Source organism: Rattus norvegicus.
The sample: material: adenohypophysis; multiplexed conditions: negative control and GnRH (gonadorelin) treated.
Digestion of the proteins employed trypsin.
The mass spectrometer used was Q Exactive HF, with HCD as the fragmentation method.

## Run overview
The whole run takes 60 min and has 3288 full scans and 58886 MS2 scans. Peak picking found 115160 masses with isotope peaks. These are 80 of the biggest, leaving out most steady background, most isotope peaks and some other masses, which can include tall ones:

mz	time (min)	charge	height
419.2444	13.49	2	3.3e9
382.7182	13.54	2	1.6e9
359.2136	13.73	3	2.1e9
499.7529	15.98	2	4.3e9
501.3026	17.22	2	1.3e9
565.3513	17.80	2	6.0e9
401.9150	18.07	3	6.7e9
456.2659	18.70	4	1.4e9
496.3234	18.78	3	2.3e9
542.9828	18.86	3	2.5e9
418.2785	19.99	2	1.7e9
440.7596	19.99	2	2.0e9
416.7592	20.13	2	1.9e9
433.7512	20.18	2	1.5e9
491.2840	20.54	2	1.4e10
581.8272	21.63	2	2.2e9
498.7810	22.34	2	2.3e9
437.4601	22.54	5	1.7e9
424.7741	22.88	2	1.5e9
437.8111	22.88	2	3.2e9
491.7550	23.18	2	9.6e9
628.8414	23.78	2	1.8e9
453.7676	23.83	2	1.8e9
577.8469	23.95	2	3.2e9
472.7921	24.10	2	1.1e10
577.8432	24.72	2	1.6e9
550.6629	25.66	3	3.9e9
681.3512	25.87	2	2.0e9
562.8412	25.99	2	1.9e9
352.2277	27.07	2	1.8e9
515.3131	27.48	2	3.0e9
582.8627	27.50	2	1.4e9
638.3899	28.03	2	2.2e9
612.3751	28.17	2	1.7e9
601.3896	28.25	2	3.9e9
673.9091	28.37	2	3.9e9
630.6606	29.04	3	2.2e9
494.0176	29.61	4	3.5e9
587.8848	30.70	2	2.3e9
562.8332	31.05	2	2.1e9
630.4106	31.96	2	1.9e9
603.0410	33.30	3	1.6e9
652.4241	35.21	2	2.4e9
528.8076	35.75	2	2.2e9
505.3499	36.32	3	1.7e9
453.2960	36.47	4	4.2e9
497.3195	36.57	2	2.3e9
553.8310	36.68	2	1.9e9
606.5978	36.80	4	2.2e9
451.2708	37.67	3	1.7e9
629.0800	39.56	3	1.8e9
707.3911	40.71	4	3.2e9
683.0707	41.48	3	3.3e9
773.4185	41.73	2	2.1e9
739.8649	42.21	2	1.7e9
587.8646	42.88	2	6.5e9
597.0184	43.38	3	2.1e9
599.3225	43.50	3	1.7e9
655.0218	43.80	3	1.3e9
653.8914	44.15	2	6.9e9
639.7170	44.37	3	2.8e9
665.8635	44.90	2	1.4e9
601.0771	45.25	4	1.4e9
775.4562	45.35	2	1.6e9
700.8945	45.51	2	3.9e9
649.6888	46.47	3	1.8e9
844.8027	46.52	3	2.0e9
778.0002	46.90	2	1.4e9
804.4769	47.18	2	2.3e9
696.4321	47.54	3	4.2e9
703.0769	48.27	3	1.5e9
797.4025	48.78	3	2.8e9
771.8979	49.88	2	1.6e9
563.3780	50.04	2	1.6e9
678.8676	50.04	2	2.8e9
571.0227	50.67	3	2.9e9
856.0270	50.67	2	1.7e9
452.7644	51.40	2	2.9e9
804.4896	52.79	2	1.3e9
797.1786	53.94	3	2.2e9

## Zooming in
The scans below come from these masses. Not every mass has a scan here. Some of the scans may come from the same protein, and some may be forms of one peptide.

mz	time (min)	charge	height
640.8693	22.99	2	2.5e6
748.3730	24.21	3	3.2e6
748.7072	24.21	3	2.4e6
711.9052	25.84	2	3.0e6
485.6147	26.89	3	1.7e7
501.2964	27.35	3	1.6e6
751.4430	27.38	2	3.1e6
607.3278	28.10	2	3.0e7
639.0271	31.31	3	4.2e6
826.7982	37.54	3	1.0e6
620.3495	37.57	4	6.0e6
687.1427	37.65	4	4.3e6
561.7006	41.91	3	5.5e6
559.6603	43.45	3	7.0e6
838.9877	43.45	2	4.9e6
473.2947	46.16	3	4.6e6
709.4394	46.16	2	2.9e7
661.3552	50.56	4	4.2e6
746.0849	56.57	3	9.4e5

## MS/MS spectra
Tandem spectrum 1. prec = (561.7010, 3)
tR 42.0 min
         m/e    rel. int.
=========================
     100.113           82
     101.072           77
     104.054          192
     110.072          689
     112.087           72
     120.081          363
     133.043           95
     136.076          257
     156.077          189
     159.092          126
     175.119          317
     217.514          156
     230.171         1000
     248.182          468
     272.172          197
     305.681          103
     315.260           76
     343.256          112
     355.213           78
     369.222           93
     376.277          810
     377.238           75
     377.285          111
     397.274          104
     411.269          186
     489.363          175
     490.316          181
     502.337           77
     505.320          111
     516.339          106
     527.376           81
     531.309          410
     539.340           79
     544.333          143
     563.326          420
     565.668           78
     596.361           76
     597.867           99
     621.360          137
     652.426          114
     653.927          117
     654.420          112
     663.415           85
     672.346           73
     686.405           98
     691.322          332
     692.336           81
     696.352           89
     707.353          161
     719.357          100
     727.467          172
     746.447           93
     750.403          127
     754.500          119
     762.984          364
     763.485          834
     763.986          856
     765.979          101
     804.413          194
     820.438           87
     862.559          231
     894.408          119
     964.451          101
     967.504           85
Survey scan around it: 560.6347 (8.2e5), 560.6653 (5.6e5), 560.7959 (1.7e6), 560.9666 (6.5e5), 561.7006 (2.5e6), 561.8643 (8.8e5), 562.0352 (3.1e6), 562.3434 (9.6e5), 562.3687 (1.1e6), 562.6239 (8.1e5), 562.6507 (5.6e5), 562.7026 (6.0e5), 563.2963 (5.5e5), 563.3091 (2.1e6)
Candidates, best first:
#1 [TMT6plex]-FSK[TMT6plex]PLYLK[TMT6plex] (prob. 0.99)
Annotation: y_1 = 376.277; y_2 = 489.363; y_3 = 652.426; y_5 = 862.559; y_7++ = 653.927; b_1 = 377.238; b_3++ = 411.269; b_5++ = 516.339; b_6++ = 597.867; b_7++ = 654.420; imm. F = 120.081; imm. Y = 136.076; whole tag = 230.171

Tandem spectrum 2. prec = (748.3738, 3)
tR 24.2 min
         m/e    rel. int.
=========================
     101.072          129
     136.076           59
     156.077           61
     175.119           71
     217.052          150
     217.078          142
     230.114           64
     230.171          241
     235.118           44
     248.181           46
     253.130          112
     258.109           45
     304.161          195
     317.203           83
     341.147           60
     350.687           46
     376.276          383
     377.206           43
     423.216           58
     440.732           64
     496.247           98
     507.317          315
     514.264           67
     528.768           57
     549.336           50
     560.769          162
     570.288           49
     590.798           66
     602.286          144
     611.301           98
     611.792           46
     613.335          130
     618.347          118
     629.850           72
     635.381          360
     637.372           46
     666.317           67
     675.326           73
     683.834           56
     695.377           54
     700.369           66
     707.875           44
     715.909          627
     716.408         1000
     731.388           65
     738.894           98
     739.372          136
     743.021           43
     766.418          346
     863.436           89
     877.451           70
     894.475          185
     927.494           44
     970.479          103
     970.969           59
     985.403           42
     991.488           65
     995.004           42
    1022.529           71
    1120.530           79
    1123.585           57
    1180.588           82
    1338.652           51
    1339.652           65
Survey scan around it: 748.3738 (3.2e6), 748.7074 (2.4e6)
Candidates, best first:
#1 [TMT6plex]-M[Oxidation]HVSYQETQQMQMK[TMT6plex] (prob. 0.99)
Annotation: y_1 = 376.276; y_2 = 507.317; y_3 = 635.381; y_4 = 766.418; y_5 = 894.475; y_6 = 1022.529; y_7 = 1123.585; b_1 = 377.206; b_2 = 514.264; b_3 = 613.335; b_4 = 700.369; b_4++ = 350.687; b_5 = 863.436; b_6 = 991.488; b_6++ = 496.247; b_7 = 1120.530; b_7++ = 560.769; b_8++ = 611.301; b_9++ = 675.326; y_3-NH3 = 618.347; y_5-NH3 = 877.451; b_3-CH4SO = 549.336; b_5-H2O++ = 423.216; b_6-CH4SO = 927.494; b_8-H2O++ = 602.286; b_9-H2O++ = 666.317; TQ internal = 230.114; QE internal = 258.109; imm. Q = 101.072; imm. Y = 136.076; whole tag = 230.171

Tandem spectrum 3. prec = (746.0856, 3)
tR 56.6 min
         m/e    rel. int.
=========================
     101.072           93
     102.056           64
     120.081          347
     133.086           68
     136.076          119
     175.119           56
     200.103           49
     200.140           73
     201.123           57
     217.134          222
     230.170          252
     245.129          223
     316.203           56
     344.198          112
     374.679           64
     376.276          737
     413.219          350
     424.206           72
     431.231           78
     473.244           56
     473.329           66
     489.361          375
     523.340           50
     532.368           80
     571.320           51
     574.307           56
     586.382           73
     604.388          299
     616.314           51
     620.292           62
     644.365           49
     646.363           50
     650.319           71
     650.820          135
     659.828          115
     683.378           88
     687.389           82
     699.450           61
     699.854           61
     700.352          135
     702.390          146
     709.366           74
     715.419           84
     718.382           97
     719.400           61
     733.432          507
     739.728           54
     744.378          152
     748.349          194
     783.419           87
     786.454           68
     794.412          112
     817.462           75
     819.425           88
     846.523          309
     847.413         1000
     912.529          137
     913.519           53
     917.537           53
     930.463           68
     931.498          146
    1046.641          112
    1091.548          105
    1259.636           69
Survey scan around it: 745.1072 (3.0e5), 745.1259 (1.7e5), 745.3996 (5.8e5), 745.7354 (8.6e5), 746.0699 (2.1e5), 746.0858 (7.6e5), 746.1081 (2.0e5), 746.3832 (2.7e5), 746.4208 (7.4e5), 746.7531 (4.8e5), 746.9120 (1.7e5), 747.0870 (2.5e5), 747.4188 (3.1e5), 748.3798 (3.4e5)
Candidates, best first:
#1 [TMT6plex]-QM[Oxidation]DQVPFVSLIEDLK[TMT6plex] (prob. 0.99)
Annotation: y_1 = 376.276; y_2 = 489.361; y_3 = 604.388; y_4 = 733.432; y_5 = 846.523; y_7 = 1046.641; b_3 = 620.292; b_4 = 748.349; b_5 = 847.413; b_7 = 1091.548; y_3-H2O = 586.382; y_4-H2O = 715.419; y_14-NH3++ = 931.498; b_5-CH4SO = 783.419; b_9-H2O = 1259.636; a_5 = 819.425; SL internal = 201.123; PF-CO internal = 217.134; PF internal = 245.129; VPF internal = 344.198; PFVS internal = 431.231; imm. Q = 101.072; imm. E = 102.056; imm. F = 120.081; whole tag = 230.170

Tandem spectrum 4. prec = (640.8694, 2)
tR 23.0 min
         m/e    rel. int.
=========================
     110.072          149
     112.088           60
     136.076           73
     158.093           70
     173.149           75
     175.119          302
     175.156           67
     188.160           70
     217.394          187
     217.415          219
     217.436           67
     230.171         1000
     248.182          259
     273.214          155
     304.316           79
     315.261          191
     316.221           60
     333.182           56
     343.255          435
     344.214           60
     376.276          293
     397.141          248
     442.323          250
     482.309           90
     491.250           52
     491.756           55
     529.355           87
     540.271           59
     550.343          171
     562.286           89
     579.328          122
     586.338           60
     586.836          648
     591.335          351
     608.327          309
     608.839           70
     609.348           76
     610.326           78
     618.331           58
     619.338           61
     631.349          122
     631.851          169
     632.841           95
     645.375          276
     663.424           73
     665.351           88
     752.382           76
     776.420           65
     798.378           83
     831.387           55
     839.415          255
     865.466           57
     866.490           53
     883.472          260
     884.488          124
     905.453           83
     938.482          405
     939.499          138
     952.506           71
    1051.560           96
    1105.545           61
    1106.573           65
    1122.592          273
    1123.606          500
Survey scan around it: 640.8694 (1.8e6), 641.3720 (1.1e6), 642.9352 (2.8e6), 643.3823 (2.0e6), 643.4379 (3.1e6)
Candidates, best first:
#1 [TMT6plex]-IVSSC[Carbamidomethyl]EK[TMT6plex] (prob. 0.99)
Annotation: y_1 = 376.276; y_3 = 665.351; y_4 = 752.382; y_5 = 839.415; y_6 = 938.482; b_1 = 343.255; b_2 = 442.323; b_3 = 529.355; b_5 = 776.420; b_6 = 905.453; a_1 = 315.261; whole tag = 230.171

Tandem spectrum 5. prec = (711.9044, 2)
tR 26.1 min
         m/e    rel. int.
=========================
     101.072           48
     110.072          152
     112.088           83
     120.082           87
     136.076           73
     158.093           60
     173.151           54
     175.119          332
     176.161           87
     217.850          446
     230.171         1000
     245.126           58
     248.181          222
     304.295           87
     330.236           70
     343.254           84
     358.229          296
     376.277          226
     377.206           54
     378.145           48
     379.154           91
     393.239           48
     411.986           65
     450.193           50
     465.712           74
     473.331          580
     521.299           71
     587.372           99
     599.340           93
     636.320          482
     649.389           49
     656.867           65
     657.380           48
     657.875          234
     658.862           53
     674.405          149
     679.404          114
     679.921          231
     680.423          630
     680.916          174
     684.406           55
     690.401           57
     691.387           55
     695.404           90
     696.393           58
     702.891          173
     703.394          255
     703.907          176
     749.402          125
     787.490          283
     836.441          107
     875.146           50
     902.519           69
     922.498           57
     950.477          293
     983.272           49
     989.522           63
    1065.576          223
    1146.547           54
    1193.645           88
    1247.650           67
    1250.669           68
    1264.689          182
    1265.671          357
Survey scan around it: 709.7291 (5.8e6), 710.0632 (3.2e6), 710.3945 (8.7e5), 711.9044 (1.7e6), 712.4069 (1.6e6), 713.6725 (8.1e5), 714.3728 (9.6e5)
Candidates, best first:
#1 [TMT6plex]-QYDISNPK[TMT6plex] (prob. 0.99)
Annotation: y_1 = 376.277; y_2 = 473.331; y_3 = 587.372; y_4 = 674.405; y_5 = 787.490; y_6 = 902.519; y_7 = 1065.576; b_1 = 358.229; b_2 = 521.299; b_3 = 636.320; b_4 = 749.402; b_5 = 836.441; b_6 = 950.477; y_4-NH3 = 657.380; a_1 = 330.236; precursor-H2O++ = 702.891; precursor-NH3++ = 703.394; imm. Q = 101.072; imm. Y = 136.076; whole tag = 230.171

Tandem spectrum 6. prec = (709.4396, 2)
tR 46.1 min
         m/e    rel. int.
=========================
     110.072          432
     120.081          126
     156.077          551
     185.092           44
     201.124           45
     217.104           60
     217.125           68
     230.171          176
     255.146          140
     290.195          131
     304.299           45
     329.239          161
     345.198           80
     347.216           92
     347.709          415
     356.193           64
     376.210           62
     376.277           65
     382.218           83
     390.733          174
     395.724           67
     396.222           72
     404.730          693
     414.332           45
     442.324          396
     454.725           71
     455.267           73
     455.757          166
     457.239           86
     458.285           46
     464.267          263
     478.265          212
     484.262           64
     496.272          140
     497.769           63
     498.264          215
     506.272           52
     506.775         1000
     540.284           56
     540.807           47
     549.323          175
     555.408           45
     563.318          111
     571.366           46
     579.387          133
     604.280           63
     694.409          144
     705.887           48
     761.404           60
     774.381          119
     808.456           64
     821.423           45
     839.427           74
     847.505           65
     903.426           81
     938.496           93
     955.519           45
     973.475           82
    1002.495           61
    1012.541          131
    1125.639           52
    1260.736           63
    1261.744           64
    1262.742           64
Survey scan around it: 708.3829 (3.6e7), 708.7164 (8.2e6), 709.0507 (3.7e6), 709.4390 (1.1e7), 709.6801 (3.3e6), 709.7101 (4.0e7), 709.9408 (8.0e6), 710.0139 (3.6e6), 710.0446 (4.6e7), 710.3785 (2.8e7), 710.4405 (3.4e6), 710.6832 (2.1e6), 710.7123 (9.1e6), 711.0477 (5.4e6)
Candidates, best first:
#1 [TMT6plex]-DLLTELQK[TMT6plex] (prob. 0.90)
Annotation: y_1 = 376.277; y_5 = 847.505; b_1 = 345.198; b_2 = 458.285; b_3 = 571.366; whole tag = 230.171

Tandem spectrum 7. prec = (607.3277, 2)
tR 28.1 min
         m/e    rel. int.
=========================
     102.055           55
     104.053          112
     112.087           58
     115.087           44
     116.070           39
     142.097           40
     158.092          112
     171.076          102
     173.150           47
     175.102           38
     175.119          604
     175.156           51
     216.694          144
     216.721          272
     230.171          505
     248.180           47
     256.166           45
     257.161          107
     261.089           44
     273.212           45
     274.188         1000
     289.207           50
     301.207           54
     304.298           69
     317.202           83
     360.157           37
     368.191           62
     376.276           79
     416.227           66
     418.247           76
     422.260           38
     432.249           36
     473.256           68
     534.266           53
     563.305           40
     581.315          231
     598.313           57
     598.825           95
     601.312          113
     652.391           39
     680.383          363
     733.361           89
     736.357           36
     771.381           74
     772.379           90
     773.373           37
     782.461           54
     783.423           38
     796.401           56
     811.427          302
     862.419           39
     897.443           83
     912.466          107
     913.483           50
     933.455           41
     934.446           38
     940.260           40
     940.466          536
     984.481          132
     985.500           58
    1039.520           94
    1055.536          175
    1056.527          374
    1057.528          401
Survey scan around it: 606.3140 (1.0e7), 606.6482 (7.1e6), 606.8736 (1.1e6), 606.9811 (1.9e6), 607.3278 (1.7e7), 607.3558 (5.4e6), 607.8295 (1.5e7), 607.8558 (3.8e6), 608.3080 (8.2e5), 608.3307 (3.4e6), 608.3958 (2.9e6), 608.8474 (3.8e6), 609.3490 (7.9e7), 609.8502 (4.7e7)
Candidates, best first:
#1 [TMT6plex]-STYVMEVR (prob. 0.99)
Annotation: y_1 = 175.119; y_2 = 274.188; y_4 = 534.266; y_6 = 796.401; y_7 = 897.443; b_1 = 317.202; b_2 = 418.247; b_3 = 581.315; b_4 = 680.383; b_5 = 811.427; b_6 = 940.466; b_7 = 1039.520; y_1-NH3 = 158.092; y_2-NH3 = 257.161; b_3-H2O = 563.305; a_1 = 289.207; a_4 = 652.391; a_5 = 783.423; a_6 = 912.466; precursor-H2O++ = 598.313; ME internal = 261.089; VME internal = 360.157; imm. E = 102.055; imm. M = 104.053; imm. R-NH3 = 112.087; whole tag = 230.171

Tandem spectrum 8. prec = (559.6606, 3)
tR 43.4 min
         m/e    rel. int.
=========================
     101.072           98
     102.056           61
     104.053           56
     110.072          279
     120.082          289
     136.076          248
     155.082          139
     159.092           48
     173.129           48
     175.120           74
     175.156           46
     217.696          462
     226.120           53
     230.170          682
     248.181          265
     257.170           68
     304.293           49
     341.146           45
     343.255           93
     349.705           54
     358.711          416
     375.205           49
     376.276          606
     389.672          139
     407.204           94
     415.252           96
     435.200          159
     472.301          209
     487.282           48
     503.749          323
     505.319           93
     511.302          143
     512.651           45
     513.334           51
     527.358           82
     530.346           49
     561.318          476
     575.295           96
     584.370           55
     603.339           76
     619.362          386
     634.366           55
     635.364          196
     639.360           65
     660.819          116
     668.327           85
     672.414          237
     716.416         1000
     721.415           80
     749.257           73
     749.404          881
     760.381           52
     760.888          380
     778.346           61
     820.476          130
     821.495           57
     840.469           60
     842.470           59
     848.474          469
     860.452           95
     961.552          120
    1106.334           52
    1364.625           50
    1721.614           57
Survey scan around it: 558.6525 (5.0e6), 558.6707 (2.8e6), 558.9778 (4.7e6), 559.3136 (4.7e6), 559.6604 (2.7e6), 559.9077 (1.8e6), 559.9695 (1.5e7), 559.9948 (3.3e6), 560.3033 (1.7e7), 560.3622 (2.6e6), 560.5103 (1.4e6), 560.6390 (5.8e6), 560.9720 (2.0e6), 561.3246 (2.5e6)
Candidates, best first:
#1 [TMT6plex]-ELYNVLPGGEK[TMT6plex] (prob. 0.98)
Annotation: y_1 = 376.276; y_2 = 505.319; y_4 = 619.362; y_5 = 716.416; y_5++ = 358.711; y_6++ = 415.252; y_9++ = 603.339; b_2 = 472.301; b_3 = 635.364; b_4 = 749.404; b_5 = 848.474; b_6 = 961.552; y_5-H2O++ = 349.705; a_5 = 820.476; PG internal = 155.082; PGGE internal = 341.146; imm. E = 102.056; imm. Y = 136.076; whole tag = 230.170

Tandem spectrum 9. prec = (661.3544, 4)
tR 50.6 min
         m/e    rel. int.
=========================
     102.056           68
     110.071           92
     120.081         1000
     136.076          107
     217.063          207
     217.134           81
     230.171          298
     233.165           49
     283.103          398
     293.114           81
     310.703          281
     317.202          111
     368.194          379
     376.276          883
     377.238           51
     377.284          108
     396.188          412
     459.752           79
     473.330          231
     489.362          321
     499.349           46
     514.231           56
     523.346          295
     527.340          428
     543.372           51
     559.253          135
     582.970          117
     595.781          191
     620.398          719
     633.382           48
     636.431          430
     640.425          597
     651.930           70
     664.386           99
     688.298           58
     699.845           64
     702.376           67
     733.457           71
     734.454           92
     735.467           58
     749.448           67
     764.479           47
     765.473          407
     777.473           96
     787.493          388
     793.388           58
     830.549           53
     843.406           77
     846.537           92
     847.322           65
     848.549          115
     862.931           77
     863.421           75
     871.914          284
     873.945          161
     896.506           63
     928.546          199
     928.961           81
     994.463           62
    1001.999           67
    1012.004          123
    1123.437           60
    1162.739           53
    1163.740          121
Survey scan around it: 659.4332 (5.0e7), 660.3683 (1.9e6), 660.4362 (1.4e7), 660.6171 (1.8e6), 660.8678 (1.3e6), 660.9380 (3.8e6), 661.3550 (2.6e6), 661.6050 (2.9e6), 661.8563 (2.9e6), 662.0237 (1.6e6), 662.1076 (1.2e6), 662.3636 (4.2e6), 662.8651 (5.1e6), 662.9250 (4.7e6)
Candidates, best first:
#1 [TMT6plex]-SPIIFIGTGEHIDDFEPFK[TMT6plex] + a sodium ion in place of a proton (+21.982 Da) (site open) (prob. 0.90)
Annotation: y_1 = 376.276; y_2 = 523.346; y_3 = 620.398; y_3++ = 310.703; y_4 = 749.448; y_5 = 896.506; y_9++ = 699.845; y_12++ = 843.406; y_13++ = 871.914; y_15++ = 1001.999; b_1 = 317.202; b_3 = 527.340; b_4 = 640.425; b_5 = 787.493; b_14++ = 873.945; b_16++ = 1012.004; a_3 = 499.349; imm. E = 102.056; imm. H = 110.071; imm. F = 120.081; whole tag = 230.171

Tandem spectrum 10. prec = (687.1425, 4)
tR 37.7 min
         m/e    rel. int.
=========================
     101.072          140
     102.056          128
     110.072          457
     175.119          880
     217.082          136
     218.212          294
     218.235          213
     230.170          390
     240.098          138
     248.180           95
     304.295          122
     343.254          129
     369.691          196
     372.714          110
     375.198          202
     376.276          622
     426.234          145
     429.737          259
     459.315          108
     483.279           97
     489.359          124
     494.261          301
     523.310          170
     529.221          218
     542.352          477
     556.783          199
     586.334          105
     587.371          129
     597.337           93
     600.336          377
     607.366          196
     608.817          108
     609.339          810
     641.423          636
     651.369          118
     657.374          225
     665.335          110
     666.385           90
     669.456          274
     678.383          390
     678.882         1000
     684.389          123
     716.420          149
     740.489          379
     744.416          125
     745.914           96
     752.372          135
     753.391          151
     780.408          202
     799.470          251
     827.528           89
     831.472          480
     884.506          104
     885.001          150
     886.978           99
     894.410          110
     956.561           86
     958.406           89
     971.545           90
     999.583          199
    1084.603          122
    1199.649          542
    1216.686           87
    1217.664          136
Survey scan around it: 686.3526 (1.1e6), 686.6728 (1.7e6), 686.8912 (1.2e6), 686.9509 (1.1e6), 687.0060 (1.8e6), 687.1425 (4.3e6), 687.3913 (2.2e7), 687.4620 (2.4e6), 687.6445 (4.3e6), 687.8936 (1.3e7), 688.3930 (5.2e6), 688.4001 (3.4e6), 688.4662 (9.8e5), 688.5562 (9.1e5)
Candidates, best first:
#1 [TMT6plex]-LQAVVSEQPNK[TMT6plex]DVVEQM[Oxidation]K[TMT6plex] (prob. 0.99)
Annotation: y_1 = 376.276; y_2 = 523.310; y_3 = 651.369; y_4 = 780.408; y_10++ = 831.472; y_11+++ = 597.337; b_1 = 343.254; b_3 = 542.352; b_4 = 641.423; b_5 = 740.489; b_6 = 827.528; b_7 = 956.561; b_8 = 1084.603; b_12++ = 884.506; y_2-CH4SO = 459.315; y_3-CH4SO = 587.371; y_4-CH4SO = 716.420; y_10-CH4SO++ = 799.470; y_11-NH3++ = 886.978; PNK[TMT6plex]D internal = 684.389; imm. Q = 101.072; imm. E = 102.056; whole tag = 230.170; b_12++ isotope = 885.001

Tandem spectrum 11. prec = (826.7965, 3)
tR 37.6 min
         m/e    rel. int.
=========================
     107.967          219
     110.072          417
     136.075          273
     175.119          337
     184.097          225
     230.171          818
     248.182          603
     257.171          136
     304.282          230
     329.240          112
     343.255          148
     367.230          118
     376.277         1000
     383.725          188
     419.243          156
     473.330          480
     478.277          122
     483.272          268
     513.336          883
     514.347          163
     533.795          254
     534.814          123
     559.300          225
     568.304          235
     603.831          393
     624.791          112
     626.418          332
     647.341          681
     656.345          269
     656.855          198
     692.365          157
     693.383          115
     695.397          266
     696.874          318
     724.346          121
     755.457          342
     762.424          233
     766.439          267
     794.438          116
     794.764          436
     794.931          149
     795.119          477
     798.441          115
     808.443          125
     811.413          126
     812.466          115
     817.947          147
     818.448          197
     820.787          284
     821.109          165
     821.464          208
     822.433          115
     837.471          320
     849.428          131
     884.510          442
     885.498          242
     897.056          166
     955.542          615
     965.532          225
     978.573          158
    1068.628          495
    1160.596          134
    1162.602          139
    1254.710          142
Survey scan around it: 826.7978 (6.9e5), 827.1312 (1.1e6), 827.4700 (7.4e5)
Candidates, best first:
#1 [TMT6plex]-HSQIAAQTSASVLAEELHK[TMT6plex] (prob. 0.99)
Annotation: y_1 = 376.277; y_2 = 513.336; y_2++ = 257.171; y_3 = 626.418; y_4 = 755.457; y_5 = 884.510; y_6 = 955.542; y_6++ = 478.277; y_7 = 1068.628; y_7++ = 534.814; y_9 = 1254.710; y_13++ = 821.464; b_1 = 367.230; b_4 = 695.397; b_5 = 766.439; b_5++ = 383.725; b_6 = 837.471; b_6++ = 419.243; b_7 = 965.532; b_7++ = 483.272; b_8++ = 533.795; b_11++ = 656.345; b_13++ = 762.424; b_9-H2O++ = 568.304; b_10-H2O++ = 603.831; b_11-H2O++ = 647.341; b_12-H2O++ = 696.874; precursor-H2O+++ = 820.787; precursor-NH3+++ = 821.109; imm. H = 110.072; whole tag = 230.171

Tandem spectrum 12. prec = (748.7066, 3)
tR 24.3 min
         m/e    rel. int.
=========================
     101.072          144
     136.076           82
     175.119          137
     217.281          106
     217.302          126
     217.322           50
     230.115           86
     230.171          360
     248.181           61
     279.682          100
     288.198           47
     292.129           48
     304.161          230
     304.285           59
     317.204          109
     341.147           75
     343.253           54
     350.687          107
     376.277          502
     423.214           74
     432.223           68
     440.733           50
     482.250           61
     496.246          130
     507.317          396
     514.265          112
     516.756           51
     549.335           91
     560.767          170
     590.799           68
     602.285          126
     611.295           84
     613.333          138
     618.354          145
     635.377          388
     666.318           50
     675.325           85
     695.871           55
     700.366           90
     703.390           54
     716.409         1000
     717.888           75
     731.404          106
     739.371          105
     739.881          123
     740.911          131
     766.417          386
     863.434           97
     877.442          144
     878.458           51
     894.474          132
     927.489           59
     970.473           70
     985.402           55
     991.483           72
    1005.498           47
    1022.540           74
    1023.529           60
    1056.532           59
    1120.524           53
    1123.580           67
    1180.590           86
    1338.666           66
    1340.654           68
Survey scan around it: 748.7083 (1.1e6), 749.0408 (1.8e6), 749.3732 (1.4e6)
Candidates, best first:
#1 [TMT6plex]-M[Oxidation]HVSYQETQQMQMK[TMT6plex] with an M+1 precursor (prob. 0.99)
Annotation: y_1 = 376.277; y_2 = 507.317; y_3 = 635.377; y_4 = 766.417; y_5 = 894.474; y_6 = 1022.540; y_7 = 1123.580; b_2 = 514.265; b_3 = 613.333; b_4 = 700.366; b_4++ = 350.687; b_5 = 863.434; b_5++ = 432.223; b_6 = 991.483; b_6++ = 496.246; b_7 = 1120.524; b_7++ = 560.767; b_8++ = 611.295; b_9++ = 675.325; y_3-NH3 = 618.354; y_5-NH3 = 877.442; y_6-NH3 = 1005.498; b_3-CH4SO = 549.335; b_5-H2O++ = 423.214; b_6-CH4SO = 927.489; b_7-CH4SO = 1056.532; b_8-H2O++ = 602.285; b_9-H2O++ = 666.318; TQ internal = 230.115; YQ internal = 292.129; imm. Q = 101.072; imm. Y = 136.076; whole tag = 230.171

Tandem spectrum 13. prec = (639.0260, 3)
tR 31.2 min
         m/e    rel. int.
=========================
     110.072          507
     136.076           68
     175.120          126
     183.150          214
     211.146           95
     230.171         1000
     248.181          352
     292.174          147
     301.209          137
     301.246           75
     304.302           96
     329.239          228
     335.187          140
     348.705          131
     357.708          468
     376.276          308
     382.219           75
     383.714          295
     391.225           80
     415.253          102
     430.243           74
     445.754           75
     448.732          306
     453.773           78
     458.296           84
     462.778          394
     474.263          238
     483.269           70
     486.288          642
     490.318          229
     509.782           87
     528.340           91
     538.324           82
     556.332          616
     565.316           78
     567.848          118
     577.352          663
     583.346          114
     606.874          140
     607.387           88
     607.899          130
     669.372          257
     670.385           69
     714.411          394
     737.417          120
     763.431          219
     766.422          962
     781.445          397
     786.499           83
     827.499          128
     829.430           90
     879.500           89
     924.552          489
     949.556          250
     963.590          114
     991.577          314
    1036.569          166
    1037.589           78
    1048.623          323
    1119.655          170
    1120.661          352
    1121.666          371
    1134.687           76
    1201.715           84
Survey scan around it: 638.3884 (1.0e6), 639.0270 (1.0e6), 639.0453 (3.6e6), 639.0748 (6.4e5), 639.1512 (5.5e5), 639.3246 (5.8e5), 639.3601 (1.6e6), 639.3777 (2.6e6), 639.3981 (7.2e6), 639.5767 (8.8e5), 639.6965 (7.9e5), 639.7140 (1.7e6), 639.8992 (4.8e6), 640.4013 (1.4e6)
Candidates, best first:
#1 [TMT6plex]-APSAPPGTGALPPAAPTGR (prob. 0.90)
Annotation: y_1 = 175.120; y_4 = 430.243; y_7 = 669.372; y_7++ = 335.187; y_8 = 766.422; y_8++ = 383.714; y_9 = 879.500; b_1 = 301.209; b_4 = 556.332; b_10 = 1036.569; y_5-H2O = 483.269; b_4-H2O = 538.324; a_4 = 528.340; whole tag = 230.171

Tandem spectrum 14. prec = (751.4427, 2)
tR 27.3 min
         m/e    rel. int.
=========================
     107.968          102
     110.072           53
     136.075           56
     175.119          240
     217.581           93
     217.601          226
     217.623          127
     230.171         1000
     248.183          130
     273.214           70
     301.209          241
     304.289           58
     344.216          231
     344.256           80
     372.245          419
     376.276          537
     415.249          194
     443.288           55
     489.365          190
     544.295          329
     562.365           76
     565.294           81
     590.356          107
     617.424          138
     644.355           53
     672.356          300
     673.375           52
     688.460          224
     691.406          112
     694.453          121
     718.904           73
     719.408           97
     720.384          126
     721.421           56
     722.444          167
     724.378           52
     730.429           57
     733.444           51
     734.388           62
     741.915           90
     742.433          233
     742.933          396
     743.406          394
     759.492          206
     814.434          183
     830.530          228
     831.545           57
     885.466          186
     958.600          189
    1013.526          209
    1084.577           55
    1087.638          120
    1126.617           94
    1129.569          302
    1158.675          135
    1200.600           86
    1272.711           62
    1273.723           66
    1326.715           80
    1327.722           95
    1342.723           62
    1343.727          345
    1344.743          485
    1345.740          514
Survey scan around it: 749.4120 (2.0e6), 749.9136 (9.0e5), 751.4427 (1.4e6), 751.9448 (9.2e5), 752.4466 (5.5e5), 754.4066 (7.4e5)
Candidates, best first:
#1 [TMT6plex]-NAEQAAAQLK[TMT6plex] (prob. 0.99)
Annotation: y_1 = 376.276; y_2 = 489.365; y_3 = 617.424; y_4 = 688.460; y_5 = 759.492; y_6 = 830.530; y_7 = 958.600; y_8 = 1087.638; y_9 = 1158.675; b_1 = 344.216; b_2 = 415.249; b_3 = 544.295; b_4 = 672.356; b_5 = 743.406; b_6 = 814.434; b_7 = 885.466; b_8 = 1013.526; b_9 = 1126.617; precursor-H2O++ = 742.433; precursor-NH3++ = 742.933; whole tag = 230.171

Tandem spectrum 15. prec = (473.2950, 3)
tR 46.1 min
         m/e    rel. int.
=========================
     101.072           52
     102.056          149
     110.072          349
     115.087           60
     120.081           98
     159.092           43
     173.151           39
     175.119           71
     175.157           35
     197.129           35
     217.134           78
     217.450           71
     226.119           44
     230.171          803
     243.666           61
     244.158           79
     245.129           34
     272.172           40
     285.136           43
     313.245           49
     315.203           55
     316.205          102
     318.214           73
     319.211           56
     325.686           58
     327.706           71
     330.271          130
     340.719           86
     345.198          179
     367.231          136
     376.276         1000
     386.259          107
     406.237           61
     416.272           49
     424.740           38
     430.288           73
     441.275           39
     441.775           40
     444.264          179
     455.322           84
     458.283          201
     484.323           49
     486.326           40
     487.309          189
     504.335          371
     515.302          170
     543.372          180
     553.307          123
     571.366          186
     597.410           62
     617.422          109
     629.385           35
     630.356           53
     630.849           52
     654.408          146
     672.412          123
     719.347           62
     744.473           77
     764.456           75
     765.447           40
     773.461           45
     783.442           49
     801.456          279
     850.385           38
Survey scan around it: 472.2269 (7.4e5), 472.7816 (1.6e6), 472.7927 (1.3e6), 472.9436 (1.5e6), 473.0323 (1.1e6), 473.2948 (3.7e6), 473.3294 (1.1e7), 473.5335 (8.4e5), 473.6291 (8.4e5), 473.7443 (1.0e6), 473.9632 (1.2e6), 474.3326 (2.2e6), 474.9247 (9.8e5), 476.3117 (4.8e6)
The same neutral mass as scan 6, in a different charge state and at about the same time. Shared peaks include scan 6's b_1, b_2, b_3 and y_1.
Candidates, best first:
#1 [TMT6plex]-DLLTELQK[TMT6plex] (prob. 0.99)
Annotation: y_1 = 376.276; y_2 = 504.335; y_3 = 617.422; b_1 = 345.198; b_2 = 458.283; b_3 = 571.366; b_4 = 672.412; b_5 = 801.456; y_2-H2O = 486.326; y_2-NH3 = 487.309; y_2-NH3++ = 244.158; b_4-H2O = 654.408; b_5-H2O = 783.442; a_2 = 430.288; a_3 = 543.372; a_5 = 773.461; imm. Q = 101.072; imm. E = 102.056; whole tag = 230.171

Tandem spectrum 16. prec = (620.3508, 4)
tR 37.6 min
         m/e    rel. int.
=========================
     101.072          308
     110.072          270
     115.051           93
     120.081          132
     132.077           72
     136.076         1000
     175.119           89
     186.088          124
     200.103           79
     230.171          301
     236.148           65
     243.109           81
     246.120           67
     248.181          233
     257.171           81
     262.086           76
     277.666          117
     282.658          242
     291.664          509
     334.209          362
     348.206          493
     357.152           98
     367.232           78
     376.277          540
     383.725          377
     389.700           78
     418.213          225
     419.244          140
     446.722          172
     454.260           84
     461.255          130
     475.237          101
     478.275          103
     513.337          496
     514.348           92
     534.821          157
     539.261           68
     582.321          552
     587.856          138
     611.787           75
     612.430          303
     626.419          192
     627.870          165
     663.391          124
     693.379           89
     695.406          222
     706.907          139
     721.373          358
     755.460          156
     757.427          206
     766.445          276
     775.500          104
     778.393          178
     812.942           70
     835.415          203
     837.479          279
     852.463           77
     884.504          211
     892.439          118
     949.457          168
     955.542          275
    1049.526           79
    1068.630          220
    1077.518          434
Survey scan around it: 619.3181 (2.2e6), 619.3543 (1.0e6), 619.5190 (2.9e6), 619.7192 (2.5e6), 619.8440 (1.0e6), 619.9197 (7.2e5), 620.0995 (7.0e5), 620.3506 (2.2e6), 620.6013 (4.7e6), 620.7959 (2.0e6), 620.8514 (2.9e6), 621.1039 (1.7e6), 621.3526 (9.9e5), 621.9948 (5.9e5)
The same neutral mass as scan 11, in a different charge state and at about the same time. Recurring here: that scan's y_2++, y_3, y_4, y_5, y_6, y_6++, y_7 and y_7++.
Candidates, best first:
#1 [TMT6plex]-HSQIAAQTSASVLAEELHK[TMT6plex] (prob. 0.99)
Annotation: y_1 = 376.277; y_2 = 513.337; y_2++ = 257.171; y_3 = 626.419; y_4 = 755.460; y_5 = 884.504; y_6 = 955.542; y_6++ = 478.275; y_7 = 1068.630; y_7++ = 534.821; y_9++ = 627.870; y_10++ = 663.391; y_11++ = 706.907; y_12++ = 757.427; b_1 = 367.232; b_2 = 454.260; b_3 = 582.321; b_3++ = 291.664; b_4 = 695.406; b_4++ = 348.206; b_5 = 766.445; b_5++ = 383.725; b_6 = 837.479; b_6++ = 419.244; y_13-NH3++ = 812.942; b_3-H2O++ = 282.658; AQ internal = 200.103; imm. Q = 101.072; imm. H = 110.072; whole tag = 230.171

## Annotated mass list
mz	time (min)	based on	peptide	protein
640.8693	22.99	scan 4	[TMT6plex]-IVSSC[Carbamidomethyl]EK[TMT6plex]	Dpp9
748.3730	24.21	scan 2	[TMT6plex]-M[Oxidation]HVSYQETQQMQMK[TMT6plex]	Ktn1
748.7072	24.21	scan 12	[TMT6plex]-M[Oxidation]HVSYQETQQMQMK[TMT6plex] with an M+1 precursor	Ktn1
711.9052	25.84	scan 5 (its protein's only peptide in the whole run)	[TMT6plex]-QYDISNPK[TMT6plex]	Selenbp1 (rests on one peptide)
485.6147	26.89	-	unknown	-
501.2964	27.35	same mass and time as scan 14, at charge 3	[TMT6plex]-NAEQAAAQLK[TMT6plex]	Ktn1
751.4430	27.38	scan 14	[TMT6plex]-NAEQAAAQLK[TMT6plex]	Ktn1
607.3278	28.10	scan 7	[TMT6plex]-STYVMEVR	Ktn1
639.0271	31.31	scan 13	[TMT6plex]-APSAPPGTGALPPAAPTGR	Irf2bpl
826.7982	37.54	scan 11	[TMT6plex]-HSQIAAQTSASVLAEELHK[TMT6plex]	Ktn1
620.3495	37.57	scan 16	[TMT6plex]-HSQIAAQTSASVLAEELHK[TMT6plex]	Ktn1
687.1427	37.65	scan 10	[TMT6plex]-LQAVVSEQPNK[TMT6plex]DVVEQM[Oxidation]K[TMT6plex]	Ktn1
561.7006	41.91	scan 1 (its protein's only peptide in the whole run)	[TMT6plex]-FSK[TMT6plex]PLYLK[TMT6plex]	Lyrm1 (rests on one peptide)
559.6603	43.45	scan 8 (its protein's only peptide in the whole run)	[TMT6plex]-ELYNVLPGGEK[TMT6plex]	Fbxl16 (rests on one peptide)
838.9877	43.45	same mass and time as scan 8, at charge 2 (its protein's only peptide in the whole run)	[TMT6plex]-ELYNVLPGGEK[TMT6plex]	Fbxl16 (rests on one peptide)
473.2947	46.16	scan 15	[TMT6plex]-DLLTELQK[TMT6plex]	Ktn1
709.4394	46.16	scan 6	[TMT6plex]-DLLTELQK[TMT6plex]	Ktn1
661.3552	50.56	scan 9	[TMT6plex]-SPIIFIGTGEHIDDFEPFK[TMT6plex] and a sodium ion in place of a proton (+21.982 Da), position not fixed by the fragments	Srp54
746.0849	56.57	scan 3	[TMT6plex]-QM[Oxidation]DQVPFVSLIEDLK[TMT6plex]	Ktn1

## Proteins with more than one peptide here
- Scans 2, 3, 6, 7, 10, 11, 12, 14, 15 and 16: 7 peptides of Kinectin 1 (Ktn1, A0A8I6A4W2). These scans cover residues 396-409, 480-489, 591-609, 719-736, 788-802, 1195-1202 and 1206-1213 of its 1325 residues.